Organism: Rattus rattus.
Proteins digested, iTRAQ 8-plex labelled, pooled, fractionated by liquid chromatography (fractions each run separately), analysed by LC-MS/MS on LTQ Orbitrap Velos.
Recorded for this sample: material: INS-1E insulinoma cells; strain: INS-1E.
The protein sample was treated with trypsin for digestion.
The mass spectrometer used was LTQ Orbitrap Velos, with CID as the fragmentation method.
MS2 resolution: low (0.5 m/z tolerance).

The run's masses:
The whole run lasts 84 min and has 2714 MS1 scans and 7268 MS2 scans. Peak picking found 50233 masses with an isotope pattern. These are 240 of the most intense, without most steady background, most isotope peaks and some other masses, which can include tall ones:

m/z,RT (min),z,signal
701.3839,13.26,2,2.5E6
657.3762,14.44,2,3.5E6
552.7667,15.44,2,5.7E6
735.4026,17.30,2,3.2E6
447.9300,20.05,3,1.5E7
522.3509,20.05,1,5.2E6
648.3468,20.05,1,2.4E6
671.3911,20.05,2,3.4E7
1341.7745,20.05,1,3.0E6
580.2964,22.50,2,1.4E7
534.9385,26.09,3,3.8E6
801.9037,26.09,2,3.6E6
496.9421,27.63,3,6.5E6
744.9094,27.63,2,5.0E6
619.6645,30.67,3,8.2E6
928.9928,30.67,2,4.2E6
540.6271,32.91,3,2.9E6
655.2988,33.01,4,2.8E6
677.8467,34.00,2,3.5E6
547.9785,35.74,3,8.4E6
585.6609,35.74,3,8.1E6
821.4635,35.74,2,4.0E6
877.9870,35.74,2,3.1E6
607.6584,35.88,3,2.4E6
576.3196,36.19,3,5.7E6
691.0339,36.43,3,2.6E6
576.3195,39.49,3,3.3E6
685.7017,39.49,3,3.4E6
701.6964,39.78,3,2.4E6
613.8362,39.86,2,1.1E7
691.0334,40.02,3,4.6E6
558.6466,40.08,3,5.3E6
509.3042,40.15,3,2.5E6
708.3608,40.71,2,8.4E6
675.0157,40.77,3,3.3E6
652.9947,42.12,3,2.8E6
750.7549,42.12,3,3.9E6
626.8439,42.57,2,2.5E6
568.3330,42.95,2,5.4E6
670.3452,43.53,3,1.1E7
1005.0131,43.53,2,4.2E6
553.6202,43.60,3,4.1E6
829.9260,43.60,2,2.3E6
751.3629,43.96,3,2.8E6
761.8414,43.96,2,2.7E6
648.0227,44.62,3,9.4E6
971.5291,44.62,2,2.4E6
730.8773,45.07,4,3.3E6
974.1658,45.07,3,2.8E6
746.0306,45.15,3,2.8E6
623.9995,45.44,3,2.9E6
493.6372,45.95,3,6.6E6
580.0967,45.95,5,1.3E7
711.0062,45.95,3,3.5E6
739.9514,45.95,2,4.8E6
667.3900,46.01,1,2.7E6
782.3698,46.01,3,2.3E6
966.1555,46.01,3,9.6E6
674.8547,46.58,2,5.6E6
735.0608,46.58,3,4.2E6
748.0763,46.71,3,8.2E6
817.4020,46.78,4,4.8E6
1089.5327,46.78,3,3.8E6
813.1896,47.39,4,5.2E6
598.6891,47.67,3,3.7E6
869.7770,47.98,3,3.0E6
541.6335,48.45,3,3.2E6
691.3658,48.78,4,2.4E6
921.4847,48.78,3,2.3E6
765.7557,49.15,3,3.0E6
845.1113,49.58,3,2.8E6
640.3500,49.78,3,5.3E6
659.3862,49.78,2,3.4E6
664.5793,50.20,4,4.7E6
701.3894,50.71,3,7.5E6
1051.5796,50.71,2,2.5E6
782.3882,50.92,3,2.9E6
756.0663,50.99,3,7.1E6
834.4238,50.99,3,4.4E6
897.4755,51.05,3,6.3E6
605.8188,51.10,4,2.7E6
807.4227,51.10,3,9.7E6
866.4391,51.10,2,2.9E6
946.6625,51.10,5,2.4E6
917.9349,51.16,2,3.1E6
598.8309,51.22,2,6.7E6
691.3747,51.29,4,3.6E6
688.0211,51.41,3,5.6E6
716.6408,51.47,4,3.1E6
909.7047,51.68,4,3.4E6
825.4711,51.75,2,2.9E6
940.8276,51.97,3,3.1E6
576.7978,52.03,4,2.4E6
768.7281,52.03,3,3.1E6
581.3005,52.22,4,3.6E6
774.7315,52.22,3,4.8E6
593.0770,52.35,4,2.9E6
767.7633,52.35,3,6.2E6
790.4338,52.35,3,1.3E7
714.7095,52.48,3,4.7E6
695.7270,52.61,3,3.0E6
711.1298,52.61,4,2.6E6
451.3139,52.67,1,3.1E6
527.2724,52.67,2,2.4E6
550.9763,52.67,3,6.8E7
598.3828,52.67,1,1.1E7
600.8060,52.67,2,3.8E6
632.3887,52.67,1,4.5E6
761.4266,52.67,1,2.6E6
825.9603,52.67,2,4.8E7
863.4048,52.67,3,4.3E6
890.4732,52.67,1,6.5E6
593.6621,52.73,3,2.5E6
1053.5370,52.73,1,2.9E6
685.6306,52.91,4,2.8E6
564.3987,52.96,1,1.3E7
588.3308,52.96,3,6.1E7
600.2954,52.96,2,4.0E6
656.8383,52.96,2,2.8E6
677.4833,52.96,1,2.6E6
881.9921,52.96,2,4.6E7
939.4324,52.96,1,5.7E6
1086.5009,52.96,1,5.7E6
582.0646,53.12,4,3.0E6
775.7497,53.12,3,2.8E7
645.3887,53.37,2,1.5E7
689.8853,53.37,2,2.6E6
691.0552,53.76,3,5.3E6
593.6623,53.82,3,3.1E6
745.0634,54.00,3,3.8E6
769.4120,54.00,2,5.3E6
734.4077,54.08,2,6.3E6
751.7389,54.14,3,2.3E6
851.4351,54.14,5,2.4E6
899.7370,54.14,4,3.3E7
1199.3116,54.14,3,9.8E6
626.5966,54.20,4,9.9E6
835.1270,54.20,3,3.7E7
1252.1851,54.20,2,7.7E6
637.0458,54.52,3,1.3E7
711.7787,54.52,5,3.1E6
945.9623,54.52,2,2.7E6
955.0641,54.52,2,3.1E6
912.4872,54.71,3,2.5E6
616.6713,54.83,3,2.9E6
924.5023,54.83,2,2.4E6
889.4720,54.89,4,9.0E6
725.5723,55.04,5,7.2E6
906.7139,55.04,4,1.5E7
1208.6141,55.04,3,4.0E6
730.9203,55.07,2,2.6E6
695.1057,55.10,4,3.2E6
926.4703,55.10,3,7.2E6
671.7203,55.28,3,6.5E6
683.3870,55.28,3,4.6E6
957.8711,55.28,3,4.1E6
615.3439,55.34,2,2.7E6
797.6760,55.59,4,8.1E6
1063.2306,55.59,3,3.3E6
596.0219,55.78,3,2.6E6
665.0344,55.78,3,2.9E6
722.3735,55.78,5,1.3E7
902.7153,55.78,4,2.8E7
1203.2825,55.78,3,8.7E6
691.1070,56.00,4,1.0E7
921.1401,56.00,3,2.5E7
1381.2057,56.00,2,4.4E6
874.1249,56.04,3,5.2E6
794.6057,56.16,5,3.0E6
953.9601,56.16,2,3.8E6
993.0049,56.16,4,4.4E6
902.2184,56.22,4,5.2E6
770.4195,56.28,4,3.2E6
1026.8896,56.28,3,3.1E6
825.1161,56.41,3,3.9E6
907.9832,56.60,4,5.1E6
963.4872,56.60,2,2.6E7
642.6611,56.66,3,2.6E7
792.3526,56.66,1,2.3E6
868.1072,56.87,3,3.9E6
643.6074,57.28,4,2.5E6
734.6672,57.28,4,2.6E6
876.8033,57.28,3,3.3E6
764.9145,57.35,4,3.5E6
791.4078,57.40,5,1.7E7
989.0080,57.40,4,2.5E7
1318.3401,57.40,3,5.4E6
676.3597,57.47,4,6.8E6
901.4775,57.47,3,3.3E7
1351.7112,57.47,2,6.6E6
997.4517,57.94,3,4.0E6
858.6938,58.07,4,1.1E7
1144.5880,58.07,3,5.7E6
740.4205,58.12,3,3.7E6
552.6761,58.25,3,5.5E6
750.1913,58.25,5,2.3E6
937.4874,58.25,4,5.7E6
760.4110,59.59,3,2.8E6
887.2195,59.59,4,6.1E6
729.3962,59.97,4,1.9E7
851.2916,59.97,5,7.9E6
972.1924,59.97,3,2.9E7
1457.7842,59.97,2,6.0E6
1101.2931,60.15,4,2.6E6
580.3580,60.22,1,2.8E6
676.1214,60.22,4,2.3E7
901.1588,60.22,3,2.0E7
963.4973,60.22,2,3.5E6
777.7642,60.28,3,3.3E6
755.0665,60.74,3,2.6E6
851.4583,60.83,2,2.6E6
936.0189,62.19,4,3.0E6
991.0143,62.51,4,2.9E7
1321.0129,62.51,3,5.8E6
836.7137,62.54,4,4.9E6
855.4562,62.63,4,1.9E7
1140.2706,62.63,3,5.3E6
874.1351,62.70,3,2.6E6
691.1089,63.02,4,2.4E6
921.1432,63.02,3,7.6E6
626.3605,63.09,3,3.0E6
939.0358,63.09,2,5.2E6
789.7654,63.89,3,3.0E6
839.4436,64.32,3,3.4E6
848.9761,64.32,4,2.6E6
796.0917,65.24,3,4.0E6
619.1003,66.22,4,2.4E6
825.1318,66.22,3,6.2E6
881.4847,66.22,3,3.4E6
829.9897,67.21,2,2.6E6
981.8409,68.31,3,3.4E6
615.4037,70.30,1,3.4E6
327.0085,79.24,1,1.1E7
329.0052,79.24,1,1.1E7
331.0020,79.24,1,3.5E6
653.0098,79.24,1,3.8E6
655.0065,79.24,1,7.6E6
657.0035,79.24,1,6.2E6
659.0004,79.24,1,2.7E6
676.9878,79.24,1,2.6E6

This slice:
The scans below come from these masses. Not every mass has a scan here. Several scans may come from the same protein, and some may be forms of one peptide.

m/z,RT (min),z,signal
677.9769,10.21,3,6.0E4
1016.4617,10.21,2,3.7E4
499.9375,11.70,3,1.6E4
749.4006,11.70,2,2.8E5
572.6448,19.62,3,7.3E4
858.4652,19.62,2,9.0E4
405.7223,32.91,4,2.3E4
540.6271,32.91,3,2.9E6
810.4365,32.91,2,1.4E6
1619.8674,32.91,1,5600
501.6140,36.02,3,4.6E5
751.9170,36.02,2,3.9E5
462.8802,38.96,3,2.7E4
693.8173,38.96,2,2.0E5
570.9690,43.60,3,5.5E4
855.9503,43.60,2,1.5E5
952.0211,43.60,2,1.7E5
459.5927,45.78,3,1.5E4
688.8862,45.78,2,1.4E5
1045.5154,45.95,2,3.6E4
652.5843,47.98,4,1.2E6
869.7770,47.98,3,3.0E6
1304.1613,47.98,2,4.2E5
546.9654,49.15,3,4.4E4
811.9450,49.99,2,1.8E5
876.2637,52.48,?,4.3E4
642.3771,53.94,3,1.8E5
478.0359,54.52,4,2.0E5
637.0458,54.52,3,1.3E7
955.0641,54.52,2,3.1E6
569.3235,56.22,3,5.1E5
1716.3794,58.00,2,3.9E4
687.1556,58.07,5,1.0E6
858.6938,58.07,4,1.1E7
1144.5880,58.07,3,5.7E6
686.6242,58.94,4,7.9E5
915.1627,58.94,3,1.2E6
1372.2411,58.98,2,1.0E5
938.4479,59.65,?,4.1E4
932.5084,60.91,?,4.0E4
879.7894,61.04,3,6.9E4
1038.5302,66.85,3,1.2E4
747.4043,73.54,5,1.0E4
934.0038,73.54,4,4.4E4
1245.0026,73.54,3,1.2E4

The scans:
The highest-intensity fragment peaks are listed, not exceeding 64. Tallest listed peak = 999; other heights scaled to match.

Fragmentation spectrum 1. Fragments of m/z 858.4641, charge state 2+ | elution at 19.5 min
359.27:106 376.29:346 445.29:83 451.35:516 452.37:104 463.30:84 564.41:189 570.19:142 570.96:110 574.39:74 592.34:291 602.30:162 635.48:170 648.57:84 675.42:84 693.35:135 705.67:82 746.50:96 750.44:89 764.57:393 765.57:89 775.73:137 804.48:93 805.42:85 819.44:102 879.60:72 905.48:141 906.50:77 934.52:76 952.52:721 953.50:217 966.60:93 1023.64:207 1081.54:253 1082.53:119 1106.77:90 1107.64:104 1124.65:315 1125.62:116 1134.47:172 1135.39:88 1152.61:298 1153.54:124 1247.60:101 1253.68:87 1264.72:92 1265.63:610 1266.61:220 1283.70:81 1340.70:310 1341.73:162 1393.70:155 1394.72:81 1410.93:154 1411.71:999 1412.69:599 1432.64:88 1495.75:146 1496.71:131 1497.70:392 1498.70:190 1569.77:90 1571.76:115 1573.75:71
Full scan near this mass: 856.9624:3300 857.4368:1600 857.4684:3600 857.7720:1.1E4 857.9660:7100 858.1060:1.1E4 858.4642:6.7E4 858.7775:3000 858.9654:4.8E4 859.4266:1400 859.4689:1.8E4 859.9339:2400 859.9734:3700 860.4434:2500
Likeliest peptide: [+304.2054]-ASETGSDEAIK[+304.2054] [99%]
Source protein: Homeobox protein cut-like 1 (Cux1, P53565, Rattus norvegicus)
Peaks accounted for: b1 = 376.29, b2-18 = 445.29, y1 = 451.35, y1 13C = 452.37, b2 = 463.30, y2 or a3 = 564.41, b3-18 = 574.39, b3 = 592.34, y3 = 635.48, b4-18 = 675.42, b4 = 693.35, y4-18 = 746.50, b5 = 750.44, y4 = 764.57, y4 13C = 765.57, b6-18 = 819.44, y5 = 879.60, b7-18 = 934.52, b7 = 952.52, b7 13C = 953.50, y6 = 966.60, y7 = 1023.64, b8 = 1081.54, b8 13C = 1082.53, y8-17 = 1107.64, y8 = 1124.65, y8 13C = 1125.62, b9-18 = 1134.47, b9-18 13C = 1135.39, b9 = 1152.61, b9 13C = 1153.54, b10-18 = 1247.60, y9 = 1253.68, b10 = 1265.63, b10 13C = 1266.61, y10 = 1340.70, y10 13C = 1341.73

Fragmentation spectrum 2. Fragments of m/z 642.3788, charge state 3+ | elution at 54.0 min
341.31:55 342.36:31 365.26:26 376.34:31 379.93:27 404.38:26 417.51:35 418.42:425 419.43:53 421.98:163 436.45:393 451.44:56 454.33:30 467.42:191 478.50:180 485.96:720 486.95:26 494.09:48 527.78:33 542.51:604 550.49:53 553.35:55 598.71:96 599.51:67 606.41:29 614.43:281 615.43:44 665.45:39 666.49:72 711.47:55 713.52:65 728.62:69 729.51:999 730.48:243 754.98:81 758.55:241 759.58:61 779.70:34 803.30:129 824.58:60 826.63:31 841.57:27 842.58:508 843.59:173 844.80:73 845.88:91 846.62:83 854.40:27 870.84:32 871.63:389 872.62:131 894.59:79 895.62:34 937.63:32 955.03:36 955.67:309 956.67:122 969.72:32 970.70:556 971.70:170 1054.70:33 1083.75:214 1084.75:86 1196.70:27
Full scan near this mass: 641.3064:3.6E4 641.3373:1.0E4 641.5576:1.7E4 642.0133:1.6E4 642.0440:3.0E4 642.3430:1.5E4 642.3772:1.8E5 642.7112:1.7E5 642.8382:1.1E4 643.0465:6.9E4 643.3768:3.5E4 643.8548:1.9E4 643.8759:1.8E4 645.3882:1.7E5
Likeliest peptide: [+304.2054]-IPDQLVILDM[+31.9898]K[+304.2054] [90%]
Source protein: Transmembrane emp24 domain-containing protein 10 (Tmed10, Q63584, Rattus norvegicus)
Peaks accounted for: y3^2+ = 365.26, b1 = 418.42, b1 13C = 419.43, y4^2+ = 421.98, b5^2+ = 436.45, y1 = 451.44, y5^2+ = 478.50, b6^2+ = 485.96, b7^2+ = 542.51, y2 = 614.43, y2 13C = 615.43, y3-18 = 711.47, y3 = 729.51, y3 13C = 730.48, b4 = 758.55, b4 13C = 759.58, y4-18 = 824.58, y4 = 842.58, y4 13C = 843.59, b5 = 871.63, b5 13C = 872.62, y5-18 = 937.63, y5 = 955.67, y5 13C = 956.67, b6 = 970.70, b6 13C = 971.70, y6 = 1054.70, b7 = 1083.75, b7 13C = 1084.75

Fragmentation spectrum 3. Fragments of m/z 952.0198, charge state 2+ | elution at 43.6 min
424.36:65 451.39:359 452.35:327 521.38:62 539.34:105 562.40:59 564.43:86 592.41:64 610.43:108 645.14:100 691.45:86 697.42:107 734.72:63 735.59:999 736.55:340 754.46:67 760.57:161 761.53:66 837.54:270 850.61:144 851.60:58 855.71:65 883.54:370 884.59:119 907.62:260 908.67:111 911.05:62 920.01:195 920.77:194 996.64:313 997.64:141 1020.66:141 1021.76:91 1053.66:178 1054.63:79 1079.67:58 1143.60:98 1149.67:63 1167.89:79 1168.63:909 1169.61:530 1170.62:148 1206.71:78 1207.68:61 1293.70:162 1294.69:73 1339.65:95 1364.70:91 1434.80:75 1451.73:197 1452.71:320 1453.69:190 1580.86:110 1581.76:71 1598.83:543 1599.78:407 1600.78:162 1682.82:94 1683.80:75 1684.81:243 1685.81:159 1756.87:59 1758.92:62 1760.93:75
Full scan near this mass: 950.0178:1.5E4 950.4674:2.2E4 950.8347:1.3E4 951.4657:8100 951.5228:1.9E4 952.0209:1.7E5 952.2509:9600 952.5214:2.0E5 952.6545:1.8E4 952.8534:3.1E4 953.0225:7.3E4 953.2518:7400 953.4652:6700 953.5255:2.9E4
Likeliest peptide: no confident match

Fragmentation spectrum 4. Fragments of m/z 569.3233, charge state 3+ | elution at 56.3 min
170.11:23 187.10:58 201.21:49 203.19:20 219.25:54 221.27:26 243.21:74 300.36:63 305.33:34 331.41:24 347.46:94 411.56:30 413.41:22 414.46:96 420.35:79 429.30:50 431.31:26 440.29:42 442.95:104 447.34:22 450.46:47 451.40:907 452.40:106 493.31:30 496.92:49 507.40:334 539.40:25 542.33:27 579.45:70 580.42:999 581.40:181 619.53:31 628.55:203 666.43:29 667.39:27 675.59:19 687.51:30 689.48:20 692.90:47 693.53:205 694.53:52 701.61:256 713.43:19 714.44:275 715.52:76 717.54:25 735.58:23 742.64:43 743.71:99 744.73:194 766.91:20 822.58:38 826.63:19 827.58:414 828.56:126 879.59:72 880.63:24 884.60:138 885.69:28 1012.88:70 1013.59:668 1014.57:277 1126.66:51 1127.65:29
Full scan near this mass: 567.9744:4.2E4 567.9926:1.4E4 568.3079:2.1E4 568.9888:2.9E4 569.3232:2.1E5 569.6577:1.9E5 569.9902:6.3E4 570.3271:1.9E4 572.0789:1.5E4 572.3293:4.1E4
Likeliest peptide: [+304.2054]-DFFLGELEK[+304.2054] [99%]
Source protein: Triple functional domain protein (Trio, F1M0Z1, Rattus norvegicus)
Peaks accounted for: y3^2+ = 347.46, b4^2+ = 414.46, b1 = 420.35, y5^2+ = 440.29, b5^2+ = 442.95, y1 = 451.40, y1 13C = 452.40, y6^2+ = 496.92, b6^2+ = 507.40, a2 = 539.40, y2 = 580.42, y2 13C = 581.40, b8^2+ = 628.55, y3 = 693.53, y3 13C = 694.53, b3 = 714.44, b3 13C = 715.52, y4 = 822.58, b4 = 827.58, b4 13C = 828.56, y5 = 879.59, y5 13C = 880.63, b5 = 884.60, b5 13C = 885.69, b6 = 1013.59, b6 13C = 1014.57, b7 = 1126.66, b7 13C = 1127.65

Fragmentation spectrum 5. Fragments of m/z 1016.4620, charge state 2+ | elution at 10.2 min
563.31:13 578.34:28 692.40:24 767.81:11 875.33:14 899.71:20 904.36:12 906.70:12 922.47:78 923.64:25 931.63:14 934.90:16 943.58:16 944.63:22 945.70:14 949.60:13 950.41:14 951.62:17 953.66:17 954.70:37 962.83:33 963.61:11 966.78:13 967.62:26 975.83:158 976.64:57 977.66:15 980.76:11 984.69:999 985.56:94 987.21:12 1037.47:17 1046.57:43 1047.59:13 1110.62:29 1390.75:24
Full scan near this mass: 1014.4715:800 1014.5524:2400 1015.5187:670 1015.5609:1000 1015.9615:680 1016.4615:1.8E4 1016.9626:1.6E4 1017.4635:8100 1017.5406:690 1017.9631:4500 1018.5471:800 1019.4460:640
Likeliest peptide: [+304.2054]-EEEM[+15.9949]RDTNESTNTR [90%]
Source protein: Transmembrane emp24 domain-containing protein 10 (Tmed10, Q63584, Rattus norvegicus)
Peaks accounted for: y5 = 578.34, b3 = 692.40, y8 = 922.47, y8 13C = 923.64, a5 = 967.62, b6 = 1110.62

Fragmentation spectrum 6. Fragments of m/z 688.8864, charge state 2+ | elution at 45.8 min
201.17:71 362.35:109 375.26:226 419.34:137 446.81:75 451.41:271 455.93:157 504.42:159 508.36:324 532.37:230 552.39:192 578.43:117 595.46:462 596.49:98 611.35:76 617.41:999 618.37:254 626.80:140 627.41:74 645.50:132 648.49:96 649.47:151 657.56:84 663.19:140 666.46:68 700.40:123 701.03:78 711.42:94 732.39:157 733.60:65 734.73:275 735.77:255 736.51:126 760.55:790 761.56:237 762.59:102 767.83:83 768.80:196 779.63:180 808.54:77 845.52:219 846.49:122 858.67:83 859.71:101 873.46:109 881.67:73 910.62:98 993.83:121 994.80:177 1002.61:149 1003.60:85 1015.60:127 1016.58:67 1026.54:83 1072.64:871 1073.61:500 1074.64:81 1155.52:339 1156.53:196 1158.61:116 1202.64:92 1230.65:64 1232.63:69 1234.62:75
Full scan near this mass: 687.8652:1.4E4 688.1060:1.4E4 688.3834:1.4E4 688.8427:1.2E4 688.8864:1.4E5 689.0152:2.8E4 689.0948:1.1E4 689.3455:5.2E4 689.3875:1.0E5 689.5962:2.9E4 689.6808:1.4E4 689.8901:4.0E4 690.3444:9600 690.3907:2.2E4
Likeliest peptide: [+304.2054]-GGIIDLEAER [99%]
Source protein: Ring finger protein 25 (Rnf25, A0ABK0LA20, Rattus norvegicus)
Peaks accounted for: b1 = 362.35, y3 = 375.26, b2 = 419.34, a3 = 504.42, y9^2+ = 508.36, b3 = 532.37, y5 = 617.41, y5 13C = 618.37, b4-18 = 627.41, b4 = 645.50, y6 = 732.39, b5 = 760.55, b5 13C = 761.56, y7 = 845.52, y7 13C = 846.49, b6 = 873.46, b7 = 1002.61, b7 13C = 1003.60, y9 = 1015.60, y9 13C = 1016.58, b9 = 1202.64

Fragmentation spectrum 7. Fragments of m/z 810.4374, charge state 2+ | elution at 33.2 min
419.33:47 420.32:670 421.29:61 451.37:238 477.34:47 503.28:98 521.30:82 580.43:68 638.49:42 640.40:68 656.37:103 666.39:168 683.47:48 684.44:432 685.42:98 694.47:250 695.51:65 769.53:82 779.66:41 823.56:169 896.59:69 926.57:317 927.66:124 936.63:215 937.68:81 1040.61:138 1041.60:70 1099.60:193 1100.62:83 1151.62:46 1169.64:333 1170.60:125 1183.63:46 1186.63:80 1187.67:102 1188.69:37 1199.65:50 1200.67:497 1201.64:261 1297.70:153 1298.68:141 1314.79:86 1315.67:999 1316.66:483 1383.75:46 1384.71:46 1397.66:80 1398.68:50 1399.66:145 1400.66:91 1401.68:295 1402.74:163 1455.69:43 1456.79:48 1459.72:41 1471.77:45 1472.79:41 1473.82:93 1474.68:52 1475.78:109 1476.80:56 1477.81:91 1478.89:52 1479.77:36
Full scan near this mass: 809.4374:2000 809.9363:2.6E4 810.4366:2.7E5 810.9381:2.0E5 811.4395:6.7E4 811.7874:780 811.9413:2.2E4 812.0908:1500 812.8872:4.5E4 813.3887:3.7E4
Likeliest peptide: [+304.2054]-DTYIENEK[+304.2054] [99%]
Source protein: Dolichyl-diphosphooligosaccharide--protein glycosyltransferase subunit 1 (Rpn1, P07153, Rattus norvegicus)
Peaks accounted for: b1 = 420.32, b1 13C = 421.29, y1 = 451.37, b2-18 = 503.28, b2 = 521.30, y2 = 580.43, a3 = 656.37, b3-18 = 666.39, b3 = 684.44, b3 13C = 685.42, y3 = 694.47, y3 13C = 695.51, a4 = 769.53, y4 = 823.56, b5 = 926.57, b5 13C = 927.66, y5 = 936.63, y5 13C = 937.68, b6 = 1040.61, b6 13C = 1041.60, y6 = 1099.60, y6 13C = 1100.62, b7-18 = 1151.62, b7 = 1169.64, b7 13C = 1170.60, y7-17 = 1183.63, y7 = 1200.67, y7 13C = 1201.64

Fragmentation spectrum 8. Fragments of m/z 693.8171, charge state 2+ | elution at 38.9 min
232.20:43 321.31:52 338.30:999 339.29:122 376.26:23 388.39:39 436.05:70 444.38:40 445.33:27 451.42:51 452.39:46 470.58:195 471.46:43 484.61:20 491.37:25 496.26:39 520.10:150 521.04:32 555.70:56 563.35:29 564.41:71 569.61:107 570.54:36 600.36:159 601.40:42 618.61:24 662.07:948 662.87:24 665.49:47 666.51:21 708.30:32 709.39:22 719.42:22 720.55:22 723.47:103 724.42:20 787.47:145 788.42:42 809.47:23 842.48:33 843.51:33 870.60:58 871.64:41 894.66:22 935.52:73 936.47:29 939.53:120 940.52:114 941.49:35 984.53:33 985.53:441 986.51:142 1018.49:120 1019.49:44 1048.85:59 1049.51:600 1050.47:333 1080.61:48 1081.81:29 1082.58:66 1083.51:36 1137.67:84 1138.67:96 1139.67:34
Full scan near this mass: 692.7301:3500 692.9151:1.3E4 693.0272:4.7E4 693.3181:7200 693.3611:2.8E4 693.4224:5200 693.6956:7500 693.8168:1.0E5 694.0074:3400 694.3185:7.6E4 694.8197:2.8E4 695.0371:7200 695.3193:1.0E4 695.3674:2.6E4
Likeliest peptide: [+304.2054]-M[+15.9949]GYDFDYR [85%]
Source protein: Adenylate cyclase type 9 (Adcy9, M0R5U4, Rattus norvegicus)
Peaks accounted for: y2-17 = 321.31, y2 = 338.30, b2-18 = 491.37, y4 = 600.36, y4 13C = 601.40, b4 = 787.47, b4 13C = 788.42, y7 = 935.52, y7 13C = 936.47, b6 = 1049.51, b6 13C = 1050.47

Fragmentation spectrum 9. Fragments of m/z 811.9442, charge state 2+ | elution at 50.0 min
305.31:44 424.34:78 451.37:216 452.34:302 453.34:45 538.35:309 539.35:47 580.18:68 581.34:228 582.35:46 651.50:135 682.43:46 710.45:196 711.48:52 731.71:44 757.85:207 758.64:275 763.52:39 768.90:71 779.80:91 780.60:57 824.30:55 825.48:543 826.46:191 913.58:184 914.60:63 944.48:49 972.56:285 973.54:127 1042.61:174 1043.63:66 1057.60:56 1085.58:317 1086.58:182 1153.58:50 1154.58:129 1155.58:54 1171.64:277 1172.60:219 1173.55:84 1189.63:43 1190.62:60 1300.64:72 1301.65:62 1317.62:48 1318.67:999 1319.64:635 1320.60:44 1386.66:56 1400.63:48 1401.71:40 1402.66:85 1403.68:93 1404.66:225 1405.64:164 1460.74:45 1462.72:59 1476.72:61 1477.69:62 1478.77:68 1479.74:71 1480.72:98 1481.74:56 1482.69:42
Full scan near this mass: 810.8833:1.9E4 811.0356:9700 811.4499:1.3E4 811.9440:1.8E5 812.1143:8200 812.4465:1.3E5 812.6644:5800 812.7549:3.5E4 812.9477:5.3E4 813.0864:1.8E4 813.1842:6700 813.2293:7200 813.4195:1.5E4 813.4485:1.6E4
Likeliest peptide: [+304.2054]-FEEDFISK[+304.2054] [99%]
Source protein: Sorting nexin (Snx18, D3ZZ38, Rattus norvegicus)
Peaks accounted for: a1 = 424.34, y1 = 451.37, b1 = 452.34, b1 13C = 453.34, y2 = 538.35, y2 13C = 539.35, b2 = 581.34, b2 13C = 582.35, y3 = 651.50, a3 = 682.43, b3 = 710.45, b3 13C = 711.48, b4 = 825.48, b4 13C = 826.46, y5 = 913.58, y5 13C = 914.60, a5 = 944.48, b5 = 972.56, b5 13C = 973.54, y6 = 1042.61, y6 13C = 1043.63, a6 = 1057.60, b6 = 1085.58, b6 13C = 1086.58, y7-18 = 1153.58, b7-18 = 1154.58, b7-18 13C = 1155.58, y7 = 1171.64

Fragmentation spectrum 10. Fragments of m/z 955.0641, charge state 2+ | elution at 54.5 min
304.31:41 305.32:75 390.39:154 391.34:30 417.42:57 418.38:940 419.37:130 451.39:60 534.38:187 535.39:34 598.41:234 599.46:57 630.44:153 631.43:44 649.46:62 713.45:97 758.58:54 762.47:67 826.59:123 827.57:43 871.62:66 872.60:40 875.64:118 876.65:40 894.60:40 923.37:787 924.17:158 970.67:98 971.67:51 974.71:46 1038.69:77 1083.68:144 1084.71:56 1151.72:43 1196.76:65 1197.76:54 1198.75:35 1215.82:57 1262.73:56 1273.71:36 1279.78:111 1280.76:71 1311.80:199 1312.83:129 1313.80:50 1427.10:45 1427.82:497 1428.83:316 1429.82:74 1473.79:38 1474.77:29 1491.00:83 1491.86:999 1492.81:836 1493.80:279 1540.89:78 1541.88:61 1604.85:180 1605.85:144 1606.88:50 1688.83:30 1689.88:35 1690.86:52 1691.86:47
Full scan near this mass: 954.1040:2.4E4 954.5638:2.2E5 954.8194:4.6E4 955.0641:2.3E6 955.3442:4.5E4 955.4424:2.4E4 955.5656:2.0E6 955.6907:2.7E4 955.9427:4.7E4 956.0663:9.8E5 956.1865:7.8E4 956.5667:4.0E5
Compared with scan 2, this peptide measures about 16.00 Da lighter. The peaks in common include that scan's b1, b4, b5, b6, b7 and y1. Shifted by that mass: scan 2's y2 to 598.41, y3 to 713.45, y4 to 826.59, y6 to 1038.69.
Likeliest peptide: [+304.2054]-IPDQLVILDM[+15.9949]K[+304.2054] [99%]
Source protein: Transmembrane emp24 domain-containing protein 10 (Tmed10, Q63584, Rattus norvegicus)
Peaks accounted for: a1 = 390.39, b1 = 418.38, b1 13C = 419.37, y1 = 451.39, y2 = 598.41, y2 13C = 599.46, b3 = 630.44, b3 13C = 631.43, y3 = 713.45, b4 = 758.58, y4 = 826.59, y4 13C = 827.57, b5 = 871.62, b5 13C = 872.60, b6 = 970.67, b6 13C = 971.67, y6 = 1038.69, b7 = 1083.68, b7 13C = 1084.71, y7 = 1151.72, b8 = 1196.76, b8 13C = 1197.76, y8-17 = 1262.73, y8 = 1279.78, y8 13C = 1280.76, b9 = 1311.80, b9 13C = 1312.83, y10-18 = 1473.79, y10 = 1491.86, y10 13C = 1492.81

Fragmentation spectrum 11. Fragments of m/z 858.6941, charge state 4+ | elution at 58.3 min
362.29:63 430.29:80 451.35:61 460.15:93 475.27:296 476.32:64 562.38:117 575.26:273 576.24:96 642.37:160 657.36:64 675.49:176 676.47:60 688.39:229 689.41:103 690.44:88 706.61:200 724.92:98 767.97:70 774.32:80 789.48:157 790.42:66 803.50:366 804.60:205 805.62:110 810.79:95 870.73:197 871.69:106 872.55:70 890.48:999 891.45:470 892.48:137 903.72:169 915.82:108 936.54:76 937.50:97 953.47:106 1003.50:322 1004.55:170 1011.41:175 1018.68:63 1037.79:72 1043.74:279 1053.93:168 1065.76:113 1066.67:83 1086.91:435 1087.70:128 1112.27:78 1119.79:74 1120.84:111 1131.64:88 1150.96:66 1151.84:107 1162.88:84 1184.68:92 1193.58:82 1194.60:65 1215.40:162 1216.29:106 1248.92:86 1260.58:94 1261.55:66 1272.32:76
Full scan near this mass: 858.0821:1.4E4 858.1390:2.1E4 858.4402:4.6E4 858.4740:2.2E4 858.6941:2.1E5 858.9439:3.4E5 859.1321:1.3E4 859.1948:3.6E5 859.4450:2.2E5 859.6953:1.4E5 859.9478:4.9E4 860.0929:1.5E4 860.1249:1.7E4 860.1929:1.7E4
Likeliest peptide: [+304.2054]-GISLNM[+15.9949]EQW[+31.9898]SQLK[+304.2054]EQISDIDDAVR [85%]
Source protein: Activated RNA polymerase II transcriptional coactivator p15 (Sub1, Q63396, Rattus norvegicus)
Peaks accounted for: b1 = 362.29, y4 = 460.15, b2 = 475.27, b2 13C = 476.32, b3 = 562.38, y5 = 575.26, y5 13C = 576.24, b4-18 = 657.36, b4 = 675.49, b4 13C = 676.47, y6 = 688.39, y6 13C = 689.41, b5 = 789.48, b5 13C = 790.42, y7 = 803.50, y7 13C = 804.60, b12^2+ = 870.73, y8 = 890.48, y8 13C = 891.45, y13^2+ = 903.72, b6 = 936.54, y9 = 1003.50, y9 13C = 1004.55, y15^2+ = 1011.41, b13^2+ = 1086.91, y10 = 1131.64, b8 = 1193.58, b8 13C = 1194.60, b15^2+ = 1215.40, y18^2+ = 1248.92, y11 = 1260.58, y11 13C = 1261.55

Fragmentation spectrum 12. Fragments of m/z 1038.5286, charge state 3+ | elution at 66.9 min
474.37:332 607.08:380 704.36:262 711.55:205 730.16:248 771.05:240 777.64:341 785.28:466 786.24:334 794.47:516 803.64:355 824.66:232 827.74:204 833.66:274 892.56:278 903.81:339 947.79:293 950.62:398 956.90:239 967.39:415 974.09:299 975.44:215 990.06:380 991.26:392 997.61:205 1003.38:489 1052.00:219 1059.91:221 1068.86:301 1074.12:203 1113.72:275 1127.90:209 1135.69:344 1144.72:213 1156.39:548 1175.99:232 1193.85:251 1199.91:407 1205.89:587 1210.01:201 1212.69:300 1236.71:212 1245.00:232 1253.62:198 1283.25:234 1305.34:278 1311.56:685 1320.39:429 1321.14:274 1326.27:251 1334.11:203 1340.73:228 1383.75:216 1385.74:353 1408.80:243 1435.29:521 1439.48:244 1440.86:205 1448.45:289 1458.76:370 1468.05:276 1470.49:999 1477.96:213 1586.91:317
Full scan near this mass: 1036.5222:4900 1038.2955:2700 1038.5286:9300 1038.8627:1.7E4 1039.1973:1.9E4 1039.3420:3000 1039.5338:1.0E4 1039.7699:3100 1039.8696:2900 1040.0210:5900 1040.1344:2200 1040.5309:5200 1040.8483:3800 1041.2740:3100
Likeliest peptide: [+42.0106]-ATEQRPFQLVVFGASGFTGQFVTEEVAR [99%]
Source protein: Saccharopine dehydrogenase-like oxidoreductase (Sccpdh, Q6AY30, Rattus norvegicus)
Peaks accounted for: y4 = 474.37, b10^2+ = 607.08, y6 = 704.36, b12^2+ = 730.16, y7 = 803.64, y8 = 950.62, y26^3+ = 967.39, b18^2+ = 990.06, b9 = 1113.72, y10 = 1135.69, b21^2+ = 1156.39, b22^2+ = 1205.89, b10 = 1212.69, y11 = 1236.71, y12 = 1383.75, y13 or b12-18 = 1440.86, b12 = 1458.76, b27^2+ = 1470.49, b14 = 1586.91

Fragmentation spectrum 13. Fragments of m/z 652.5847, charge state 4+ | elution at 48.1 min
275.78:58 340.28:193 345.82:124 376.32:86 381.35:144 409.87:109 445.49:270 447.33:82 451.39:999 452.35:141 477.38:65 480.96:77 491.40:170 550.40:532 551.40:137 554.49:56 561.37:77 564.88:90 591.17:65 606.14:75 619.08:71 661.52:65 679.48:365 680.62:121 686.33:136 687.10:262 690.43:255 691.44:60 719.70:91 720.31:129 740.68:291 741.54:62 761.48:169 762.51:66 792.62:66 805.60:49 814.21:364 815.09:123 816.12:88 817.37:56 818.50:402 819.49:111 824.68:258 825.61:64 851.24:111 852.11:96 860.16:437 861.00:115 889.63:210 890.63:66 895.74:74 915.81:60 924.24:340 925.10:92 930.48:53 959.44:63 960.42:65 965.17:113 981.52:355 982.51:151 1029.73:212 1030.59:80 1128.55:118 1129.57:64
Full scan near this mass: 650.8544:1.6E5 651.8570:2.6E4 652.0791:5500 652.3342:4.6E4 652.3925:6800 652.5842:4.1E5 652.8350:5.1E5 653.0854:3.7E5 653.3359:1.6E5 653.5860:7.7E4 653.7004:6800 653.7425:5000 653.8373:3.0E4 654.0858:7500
Likeliest peptide: [+304.2054]-AANEAGYFNEEM[+15.9949]APIEVK[+304.2054] [99%]
Source protein: 3-ketoacyl-CoA thiolase, mitochondrial (Acaa2, P13437, Rattus norvegicus)
Peaks accounted for: y2^2+ = 275.78, y3^2+ = 340.28, b1 = 376.32, y5^2+ = 445.49, b2 = 447.33, y1 = 451.39, y1 13C = 452.35, y6^2+ = 480.96, y2 = 550.40, y2 13C = 551.40, y7^2+ = 554.49, b3 = 561.37, b8^2+ = 564.88, y8^2+ = 619.08, y3-18 = 661.52, y3 = 679.48, y3 13C = 680.62, b10^2+ = 686.33, b4 = 690.43, b4 13C = 691.44, y10^2+ = 740.68, b5 = 761.48, b5 13C = 762.51, y4 = 792.62, y11^2+ = 814.21, b6 = 818.50, b6 13C = 819.49, b12^2+ = 824.68, b13^2+ = 860.16, y5 = 889.63, y5 13C = 890.63, y12^2+ = 895.74, y13^2+ = 924.24, y14^2+ = 959.44, b15^2+ = 965.17, b7 = 981.52, b7 13C = 982.51, b16^2+ = 1029.73, b8 = 1128.55, b8 13C = 1129.57

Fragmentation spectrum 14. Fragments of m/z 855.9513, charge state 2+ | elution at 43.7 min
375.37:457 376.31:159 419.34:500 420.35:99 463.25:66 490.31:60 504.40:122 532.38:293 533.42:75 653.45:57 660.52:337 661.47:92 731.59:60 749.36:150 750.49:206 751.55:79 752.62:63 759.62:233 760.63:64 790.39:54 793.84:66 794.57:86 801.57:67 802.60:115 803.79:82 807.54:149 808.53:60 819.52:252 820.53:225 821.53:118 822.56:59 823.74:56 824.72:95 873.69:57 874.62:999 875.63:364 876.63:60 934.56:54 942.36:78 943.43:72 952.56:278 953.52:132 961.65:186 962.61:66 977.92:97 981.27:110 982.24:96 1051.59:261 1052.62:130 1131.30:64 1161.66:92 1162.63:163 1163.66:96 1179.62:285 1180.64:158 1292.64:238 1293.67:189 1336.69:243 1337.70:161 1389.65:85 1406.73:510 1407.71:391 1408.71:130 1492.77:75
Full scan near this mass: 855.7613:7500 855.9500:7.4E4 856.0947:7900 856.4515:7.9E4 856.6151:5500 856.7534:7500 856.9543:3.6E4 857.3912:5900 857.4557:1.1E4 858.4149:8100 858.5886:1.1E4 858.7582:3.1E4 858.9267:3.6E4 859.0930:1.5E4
Likeliest peptide: [+304.2054]-NIQVDSPYDISR [99%]
Source protein: Dolichyl-diphosphooligosaccharide--protein glycosyltransferase subunit 1 (Rpn1, P07153, Rattus norvegicus)
Peaks accounted for: y3 = 375.37, y3 13C = 376.31, b1 = 419.34, b1 13C = 420.35, y4 = 490.31, a2 = 504.40, b2 = 532.38, b2 13C = 533.42, y5 = 653.45, b3 = 660.52, b3 13C = 661.47, a4 = 731.59, y6 = 750.49, y6 13C = 751.55, b4 = 759.62, b4 13C = 760.63, y7-18 = 819.52, b5 = 874.62, b5 13C = 875.63, y8-18 = 934.56, y8 = 952.56, y8 13C = 953.52, b6 = 961.65, b6 13C = 962.61, y9 = 1051.59, y9 13C = 1052.62, y10-18 = 1161.66, y10-17 = 1162.63, y10-17 13C = 1163.66, y10 = 1179.62, y10 13C = 1180.64, y11 = 1292.64, y11 13C = 1293.67, b9 = 1336.69, b9 13C = 1337.70

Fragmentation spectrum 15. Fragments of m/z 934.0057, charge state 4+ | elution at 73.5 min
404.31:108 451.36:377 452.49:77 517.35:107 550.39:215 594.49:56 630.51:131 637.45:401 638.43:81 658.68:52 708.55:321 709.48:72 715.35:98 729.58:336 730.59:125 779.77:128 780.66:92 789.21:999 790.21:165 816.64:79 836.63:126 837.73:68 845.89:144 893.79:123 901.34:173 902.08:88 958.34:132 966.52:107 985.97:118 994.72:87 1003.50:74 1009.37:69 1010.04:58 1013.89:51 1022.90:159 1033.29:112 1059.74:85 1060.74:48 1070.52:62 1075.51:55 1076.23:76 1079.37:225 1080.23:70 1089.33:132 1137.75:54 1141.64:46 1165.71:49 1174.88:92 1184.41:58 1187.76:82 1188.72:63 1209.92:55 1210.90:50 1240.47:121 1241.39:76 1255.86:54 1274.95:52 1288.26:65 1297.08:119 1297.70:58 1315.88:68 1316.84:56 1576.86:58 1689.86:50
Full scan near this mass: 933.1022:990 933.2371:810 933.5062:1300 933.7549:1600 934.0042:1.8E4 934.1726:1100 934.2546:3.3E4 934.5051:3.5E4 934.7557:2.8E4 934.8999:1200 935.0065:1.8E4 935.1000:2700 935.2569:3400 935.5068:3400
Likeliest peptide: [+304.2054]-VLLVSDQQQNFLELW[+31.9898]SEILM[+15.9949]TGGAASVK[+304.2054] [85%]
Source protein: TP53-binding protein 1 (Tp53bp1, F1M842, Rattus norvegicus)
Peaks accounted for: b1 = 404.31, y1 = 451.36, y1 13C = 452.49, b2 = 517.35, y2 = 550.39, b3 = 630.51, y3 = 637.45, y3 13C = 638.43, y4 = 708.55, y4 13C = 709.48, b4 = 729.58, b4 13C = 730.59, b11^2+ = 789.21, b5 = 816.64, y6 = 836.63, y6 13C = 837.73, y7 = 893.79, y15^2+ = 958.34, b14^2+ = 966.52, y8 = 994.72, y16^2+ = 1022.90, b7 = 1059.74, b7 13C = 1060.74, y17^2+ = 1079.37, y9 = 1141.64, b17-18^2+ = 1174.88, b8 = 1187.76, b8 13C = 1188.72, y19^2+ = 1209.92, b18^2+ = 1240.47, b19^2+ = 1297.08, b9-18 = 1297.70, b9 = 1315.88, b9 13C = 1316.84, b11 = 1576.86, b12 = 1689.86

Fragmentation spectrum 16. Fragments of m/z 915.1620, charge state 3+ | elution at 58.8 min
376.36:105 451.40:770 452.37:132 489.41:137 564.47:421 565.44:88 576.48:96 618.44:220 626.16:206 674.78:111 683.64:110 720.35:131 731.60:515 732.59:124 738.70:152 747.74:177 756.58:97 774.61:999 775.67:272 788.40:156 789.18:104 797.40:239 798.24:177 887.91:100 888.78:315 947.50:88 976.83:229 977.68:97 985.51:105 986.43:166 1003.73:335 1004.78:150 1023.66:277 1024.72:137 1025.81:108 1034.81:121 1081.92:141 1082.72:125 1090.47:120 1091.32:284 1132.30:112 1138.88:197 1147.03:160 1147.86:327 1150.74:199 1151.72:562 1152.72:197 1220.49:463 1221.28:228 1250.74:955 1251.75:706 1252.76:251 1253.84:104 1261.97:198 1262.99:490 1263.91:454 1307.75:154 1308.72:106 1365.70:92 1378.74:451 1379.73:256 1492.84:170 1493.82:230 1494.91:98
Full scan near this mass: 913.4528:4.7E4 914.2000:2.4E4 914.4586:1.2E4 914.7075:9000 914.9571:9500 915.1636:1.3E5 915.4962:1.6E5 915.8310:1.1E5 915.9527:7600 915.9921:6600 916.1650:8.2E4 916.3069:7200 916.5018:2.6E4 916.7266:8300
Likeliest peptide: [+304.2054]-AIEIYEQVGANTM[+15.9949]DNPLLK[+304.2054] [99%]
Source protein: Beta-soluble NSF attachment protein (Napb, P85969, Rattus norvegicus)
Peaks accounted for: b1 = 376.36, y1 = 451.40, y1 13C = 452.37, b2 = 489.41, y2 = 564.47, y2 13C = 565.44, b3 = 618.44, y9^2+ = 683.64, b4 = 731.60, b4 13C = 732.59, y11^2+ = 747.74, y4-18 = 756.58, y4 = 774.61, y4 13C = 775.67, b12^2+ or y12^2+ = 797.40, y5 = 888.78, b15^2+ = 985.51, y6 = 1003.73, y6 13C = 1004.78, b6 = 1023.66, b6 13C = 1024.72, b17^2+ = 1090.47, b18^2+ = 1147.03, y7 = 1150.74, b7 = 1151.72, b7 13C = 1152.72, b8 = 1250.74, y8 = 1251.75, y8 13C = 1252.76, b9 = 1307.75, b9 13C = 1308.72, y9 = 1365.70, b10 = 1378.74, b10 13C = 1379.73, b11 = 1492.84, y11 = 1493.82, y11 13C = 1494.91

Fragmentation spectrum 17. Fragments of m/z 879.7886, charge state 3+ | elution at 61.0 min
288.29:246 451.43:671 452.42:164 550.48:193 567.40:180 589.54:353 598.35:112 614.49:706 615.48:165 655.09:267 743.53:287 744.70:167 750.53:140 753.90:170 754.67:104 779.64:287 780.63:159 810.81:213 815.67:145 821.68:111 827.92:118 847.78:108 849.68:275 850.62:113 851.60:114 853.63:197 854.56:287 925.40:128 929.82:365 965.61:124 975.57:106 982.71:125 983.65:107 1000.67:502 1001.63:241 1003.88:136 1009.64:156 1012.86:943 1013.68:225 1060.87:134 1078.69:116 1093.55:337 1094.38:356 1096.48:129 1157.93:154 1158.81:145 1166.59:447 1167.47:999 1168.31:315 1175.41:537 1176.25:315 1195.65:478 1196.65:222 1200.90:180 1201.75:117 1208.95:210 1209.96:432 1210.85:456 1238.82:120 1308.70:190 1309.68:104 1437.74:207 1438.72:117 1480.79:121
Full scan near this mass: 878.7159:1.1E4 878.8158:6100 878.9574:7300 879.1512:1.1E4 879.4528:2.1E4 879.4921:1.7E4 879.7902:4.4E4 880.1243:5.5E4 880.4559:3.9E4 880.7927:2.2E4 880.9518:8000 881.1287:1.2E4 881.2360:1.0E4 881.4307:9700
Likeliest peptide: [+304.2054]-TSEQVC[+57.0215]SVLESLEQEYK[+304.2054] [99%]
Source protein: Triple functional domain protein (Trio, F1M0Z1, Rattus norvegicus)
Peaks accounted for: y1 = 451.43, y1 13C = 452.42, b8-18^2+ = 589.54, b8^2+ = 598.35, y2 = 614.49, y2 13C = 615.48, b9^2+ = 655.09, y3 = 743.53, y3 13C = 744.70, b4 = 750.53, b5 = 849.68, b5 13C = 850.62, y4-18 = 853.63, y4-17 = 854.56, y5 = 1000.67, y5 13C = 1001.63, b6 = 1009.64, b15^2+ = 1012.86, b7-18 = 1078.69, b16^2+ = 1094.38, b7 = 1096.48, b8 = 1195.65, b8 13C = 1196.65, b9 = 1308.70, b9 13C = 1309.68, b10 = 1437.74, b10 13C = 1438.72

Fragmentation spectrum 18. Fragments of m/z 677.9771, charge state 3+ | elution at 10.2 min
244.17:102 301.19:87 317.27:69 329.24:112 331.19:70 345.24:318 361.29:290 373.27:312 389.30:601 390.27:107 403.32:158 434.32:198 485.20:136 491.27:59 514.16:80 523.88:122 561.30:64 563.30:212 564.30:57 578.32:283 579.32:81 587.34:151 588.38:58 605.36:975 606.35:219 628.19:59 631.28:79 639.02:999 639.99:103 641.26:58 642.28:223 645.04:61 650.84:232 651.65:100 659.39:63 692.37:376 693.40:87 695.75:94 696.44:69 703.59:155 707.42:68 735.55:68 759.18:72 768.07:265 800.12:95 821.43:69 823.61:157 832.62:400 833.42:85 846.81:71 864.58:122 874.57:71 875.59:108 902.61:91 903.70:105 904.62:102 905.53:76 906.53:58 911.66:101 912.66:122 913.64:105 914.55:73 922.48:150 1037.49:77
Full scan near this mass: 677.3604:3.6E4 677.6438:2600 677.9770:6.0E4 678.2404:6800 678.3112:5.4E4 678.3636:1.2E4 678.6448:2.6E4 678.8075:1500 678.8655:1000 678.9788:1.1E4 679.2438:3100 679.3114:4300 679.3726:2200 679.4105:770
The same neutral mass as scan 5, in a different charge state and at about the same time. Recurring here: that scan's b3, y5 and y8.
Likeliest peptide: [+304.2054]-EEEM[+15.9949]RDTNESTNTR [99%]
Source protein: Transmembrane emp24 domain-containing protein 10 (Tmed10, Q63584, Rattus norvegicus)
Peaks accounted for: y3 = 390.27, b1 = 434.32, y4 = 491.27, y5-17 = 561.30, b2 = 563.30, b2 13C = 564.30, y5 = 578.32, y5 13C = 579.32, b3 = 692.37, b3 13C = 693.40, y6 = 707.42, y12^2+ = 735.55, y13^2+ = 800.12, y8 = 922.48, y9 = 1037.49

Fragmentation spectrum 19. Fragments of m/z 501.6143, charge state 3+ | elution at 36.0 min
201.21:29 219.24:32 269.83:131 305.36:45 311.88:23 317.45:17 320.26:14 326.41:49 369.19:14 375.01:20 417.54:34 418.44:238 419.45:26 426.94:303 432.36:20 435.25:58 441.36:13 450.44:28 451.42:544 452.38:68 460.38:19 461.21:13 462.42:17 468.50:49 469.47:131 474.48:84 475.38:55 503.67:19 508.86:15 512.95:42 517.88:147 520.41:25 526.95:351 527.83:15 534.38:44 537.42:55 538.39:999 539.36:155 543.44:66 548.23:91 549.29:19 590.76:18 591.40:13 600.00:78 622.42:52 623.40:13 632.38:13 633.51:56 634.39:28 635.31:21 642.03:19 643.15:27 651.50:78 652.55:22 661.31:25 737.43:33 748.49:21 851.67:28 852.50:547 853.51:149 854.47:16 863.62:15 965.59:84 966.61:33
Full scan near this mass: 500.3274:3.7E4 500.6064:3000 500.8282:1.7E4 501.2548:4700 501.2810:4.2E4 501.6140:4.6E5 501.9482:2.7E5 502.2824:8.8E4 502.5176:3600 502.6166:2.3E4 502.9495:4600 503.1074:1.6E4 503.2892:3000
Likeliest peptide: [+304.2054]-LGM[+15.9949]DDLSK[+304.2054] [99%]
Source protein: Sister chromatid cohesion protein PDS5 homolog B (Pds5b, Q6TRW4, Rattus norvegicus)
Peaks accounted for: y2^2+ = 269.83, y3^2+ = 326.41, b1 = 418.44, b1 13C = 419.45, b5^2+ = 426.94, y1 = 451.42, y1 13C = 452.38, b6-18^2+ = 474.48, b7-18^2+ = 517.88, y2-18 = 520.41, b7^2+ = 526.95, y2 = 538.39, y2 13C = 539.36, y7^2+ = 543.44, b3 = 622.42, b3 13C = 623.40, y3-18 = 633.51, y3-18 13C = 634.39, y3 = 651.50, y3 13C = 652.55, b4 = 737.43, y4-18 = 748.49, b5 = 852.50, b5 13C = 853.51, b6 = 965.59, b6 13C = 966.61

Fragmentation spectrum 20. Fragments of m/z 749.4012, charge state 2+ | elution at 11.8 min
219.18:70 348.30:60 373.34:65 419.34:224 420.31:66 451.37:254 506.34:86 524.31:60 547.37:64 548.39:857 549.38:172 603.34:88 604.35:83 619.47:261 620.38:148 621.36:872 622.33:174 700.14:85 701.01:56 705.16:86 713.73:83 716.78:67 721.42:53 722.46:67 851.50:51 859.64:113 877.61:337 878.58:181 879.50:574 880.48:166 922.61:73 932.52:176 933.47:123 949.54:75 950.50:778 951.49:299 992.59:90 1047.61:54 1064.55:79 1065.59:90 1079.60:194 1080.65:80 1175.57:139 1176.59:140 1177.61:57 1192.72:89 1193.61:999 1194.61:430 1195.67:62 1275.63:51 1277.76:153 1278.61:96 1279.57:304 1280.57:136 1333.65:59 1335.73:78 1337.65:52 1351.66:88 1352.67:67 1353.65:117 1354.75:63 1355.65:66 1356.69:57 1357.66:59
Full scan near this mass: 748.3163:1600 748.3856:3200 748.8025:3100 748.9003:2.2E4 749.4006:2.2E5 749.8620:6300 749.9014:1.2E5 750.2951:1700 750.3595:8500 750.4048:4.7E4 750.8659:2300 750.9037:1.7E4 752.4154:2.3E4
Likeliest peptide: [+304.2054]-NSDEEAPK[+304.2054] [90%]
Source protein: Inhibitor of growth protein (Ing4, A0A8J8YN55, Rattus norvegicus)
Peaks accounted for: b1 = 419.34, b1 13C = 420.31, y1 = 451.37, b2 = 506.34, y2 = 548.39, y2 13C = 549.38, b3-18 = 603.34, y3 = 619.47, b3 = 621.36, b3 13C = 622.33, a4 = 722.46, a5 = 851.50, y5 = 877.61, y5 13C = 878.58, b5 = 879.50, b5 13C = 880.48, b6-18 = 932.52, b6 = 950.50, b6 13C = 951.49, y6 = 992.59, b7 = 1047.61, y7 = 1079.60, y7 13C = 1080.65

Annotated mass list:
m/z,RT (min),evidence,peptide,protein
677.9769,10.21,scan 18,[+304.2054]-EEEM[+15.9949]RDTNESTNTR,Tmed10
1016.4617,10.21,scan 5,[+304.2054]-EEEM[+15.9949]RDTNESTNTR,Tmed10
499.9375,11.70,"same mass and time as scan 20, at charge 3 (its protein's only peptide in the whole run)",[+304.2054]-NSDEEAPK[+304.2054],Ing4 (rests on one peptide)
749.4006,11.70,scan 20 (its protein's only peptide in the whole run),[+304.2054]-NSDEEAPK[+304.2054],Ing4 (rests on one peptide)
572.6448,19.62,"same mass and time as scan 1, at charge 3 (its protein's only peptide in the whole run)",[+304.2054]-ASETGSDEAIK[+304.2054],Cux1 (rests on one peptide)
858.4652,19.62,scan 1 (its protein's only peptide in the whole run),[+304.2054]-ASETGSDEAIK[+304.2054],Cux1 (rests on one peptide)
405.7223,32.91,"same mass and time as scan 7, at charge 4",[+304.2054]-DTYIENEK[+304.2054],Rpn1
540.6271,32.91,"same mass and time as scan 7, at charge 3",[+304.2054]-DTYIENEK[+304.2054],Rpn1
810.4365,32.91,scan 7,[+304.2054]-DTYIENEK[+304.2054],Rpn1
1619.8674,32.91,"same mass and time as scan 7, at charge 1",[+304.2054]-DTYIENEK[+304.2054],Rpn1
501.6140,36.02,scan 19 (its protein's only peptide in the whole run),[+304.2054]-LGM[+15.9949]DDLSK[+304.2054],Pds5b (rests on one peptide)
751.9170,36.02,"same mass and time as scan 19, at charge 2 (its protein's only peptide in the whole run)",[+304.2054]-LGM[+15.9949]DDLSK[+304.2054],Pds5b (rests on one peptide)
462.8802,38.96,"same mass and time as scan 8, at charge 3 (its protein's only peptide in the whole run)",[+304.2054]-M[+15.9949]GYDFDYR,Adcy9 (rests on one peptide)
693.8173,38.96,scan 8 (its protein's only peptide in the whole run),[+304.2054]-M[+15.9949]GYDFDYR,Adcy9 (rests on one peptide)
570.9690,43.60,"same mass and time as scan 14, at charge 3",[+304.2054]-NIQVDSPYDISR,Rpn1
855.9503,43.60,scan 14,[+304.2054]-NIQVDSPYDISR,Rpn1
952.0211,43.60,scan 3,unlabelled,-
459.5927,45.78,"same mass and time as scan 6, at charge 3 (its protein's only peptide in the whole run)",[+304.2054]-GGIIDLEAER,Rnf25 (rests on one peptide)
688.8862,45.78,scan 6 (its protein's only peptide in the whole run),[+304.2054]-GGIIDLEAER,Rnf25 (rests on one peptide)
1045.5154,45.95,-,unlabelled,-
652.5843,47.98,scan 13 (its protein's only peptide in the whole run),[+304.2054]-AANEAGYFNEEM[+15.9949]APIEVK[+304.2054],Acaa2 (rests on one peptide)
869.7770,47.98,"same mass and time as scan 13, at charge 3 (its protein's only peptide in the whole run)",[+304.2054]-AANEAGYFNEEM[+15.9949]APIEVK[+304.2054],Acaa2 (rests on one peptide)
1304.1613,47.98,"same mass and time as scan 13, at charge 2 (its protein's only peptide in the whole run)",[+304.2054]-AANEAGYFNEEM[+15.9949]APIEVK[+304.2054],Acaa2 (rests on one peptide)
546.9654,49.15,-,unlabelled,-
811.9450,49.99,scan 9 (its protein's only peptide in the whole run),[+304.2054]-FEEDFISK[+304.2054],Snx18 (rests on one peptide)
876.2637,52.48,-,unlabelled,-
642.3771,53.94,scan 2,[+304.2054]-IPDQLVILDM[+31.9898]K[+304.2054],Tmed10
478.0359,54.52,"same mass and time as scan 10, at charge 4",[+304.2054]-IPDQLVILDM[+15.9949]K[+304.2054],Tmed10
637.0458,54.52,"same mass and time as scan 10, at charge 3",[+304.2054]-IPDQLVILDM[+15.9949]K[+304.2054],Tmed10
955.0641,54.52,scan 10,[+304.2054]-IPDQLVILDM[+15.9949]K[+304.2054],Tmed10
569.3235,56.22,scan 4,[+304.2054]-DFFLGELEK[+304.2054],Trio
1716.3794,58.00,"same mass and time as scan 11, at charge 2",[+304.2054]-GISLNM[+15.9949]EQW[+31.9898]SQLK[+304.2054]EQISDIDDAVR,Sub1
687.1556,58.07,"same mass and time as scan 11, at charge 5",[+304.2054]-GISLNM[+15.9949]EQW[+31.9898]SQLK[+304.2054]EQISDIDDAVR,Sub1
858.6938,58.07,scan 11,[+304.2054]-GISLNM[+15.9949]EQW[+31.9898]SQLK[+304.2054]EQISDIDDAVR,Sub1
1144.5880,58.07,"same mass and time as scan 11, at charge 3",[+304.2054]-GISLNM[+15.9949]EQW[+31.9898]SQLK[+304.2054]EQISDIDDAVR,Sub1
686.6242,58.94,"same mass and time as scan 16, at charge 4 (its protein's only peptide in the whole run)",[+304.2054]-AIEIYEQVGANTM[+15.9949]DNPLLK[+304.2054],Napb (rests on one peptide)
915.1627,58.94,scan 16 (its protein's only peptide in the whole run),[+304.2054]-AIEIYEQVGANTM[+15.9949]DNPLLK[+304.2054],Napb (rests on one peptide)
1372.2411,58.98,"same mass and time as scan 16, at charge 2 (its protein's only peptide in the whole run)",[+304.2054]-AIEIYEQVGANTM[+15.9949]DNPLLK[+304.2054],Napb (rests on one peptide)
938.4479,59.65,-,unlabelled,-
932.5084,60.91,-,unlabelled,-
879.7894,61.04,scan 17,[+304.2054]-TSEQVC[+57.0215]SVLESLEQEYK[+304.2054],Trio
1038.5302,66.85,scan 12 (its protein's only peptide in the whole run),[+42.0106]-ATEQRPFQLVVFGASGFTGQFVTEEVAR,Sccpdh (rests on one peptide)
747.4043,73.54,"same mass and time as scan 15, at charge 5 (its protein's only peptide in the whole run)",[+304.2054]-VLLVSDQQQNFLELW[+31.9898]SEILM[+15.9949]TGGAASVK[+304.2054],Tp53bp1 (rests on one peptide)
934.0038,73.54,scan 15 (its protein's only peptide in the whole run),[+304.2054]-VLLVSDQQQNFLELW[+31.9898]SEILM[+15.9949]TGGAASVK[+304.2054],Tp53bp1 (rests on one peptide)
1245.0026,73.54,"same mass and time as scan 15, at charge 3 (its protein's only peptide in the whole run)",[+304.2054]-VLLVSDQQQNFLELW[+31.9898]SEILM[+15.9949]TGGAASVK[+304.2054],Tp53bp1 (rests on one peptide)

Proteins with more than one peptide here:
- Scans 2, 5, 10 and 18: 2 peptides of Transmembrane emp24 domain-containing protein 10 (Tmed10, Q63584, Rattus norvegicus). These scans cover residues 117-127 and 172-185 of its 219 residues.
- Scans 4 and 17: 2 peptides of Triple functional domain protein (Trio, F1M0Z1, Rattus norvegicus). These scans cover residues 1019-1035 and 2029-2037 of its 3100 residues.
- Scans 7 and 14: 2 peptides of Dolichyl-diphosphooligosaccharide--protein glycosyltransferase subunit 1 (Rpn1, P07153, Rattus norvegicus). These scans cover residues 378-389 and 578-585 of its 605 residues.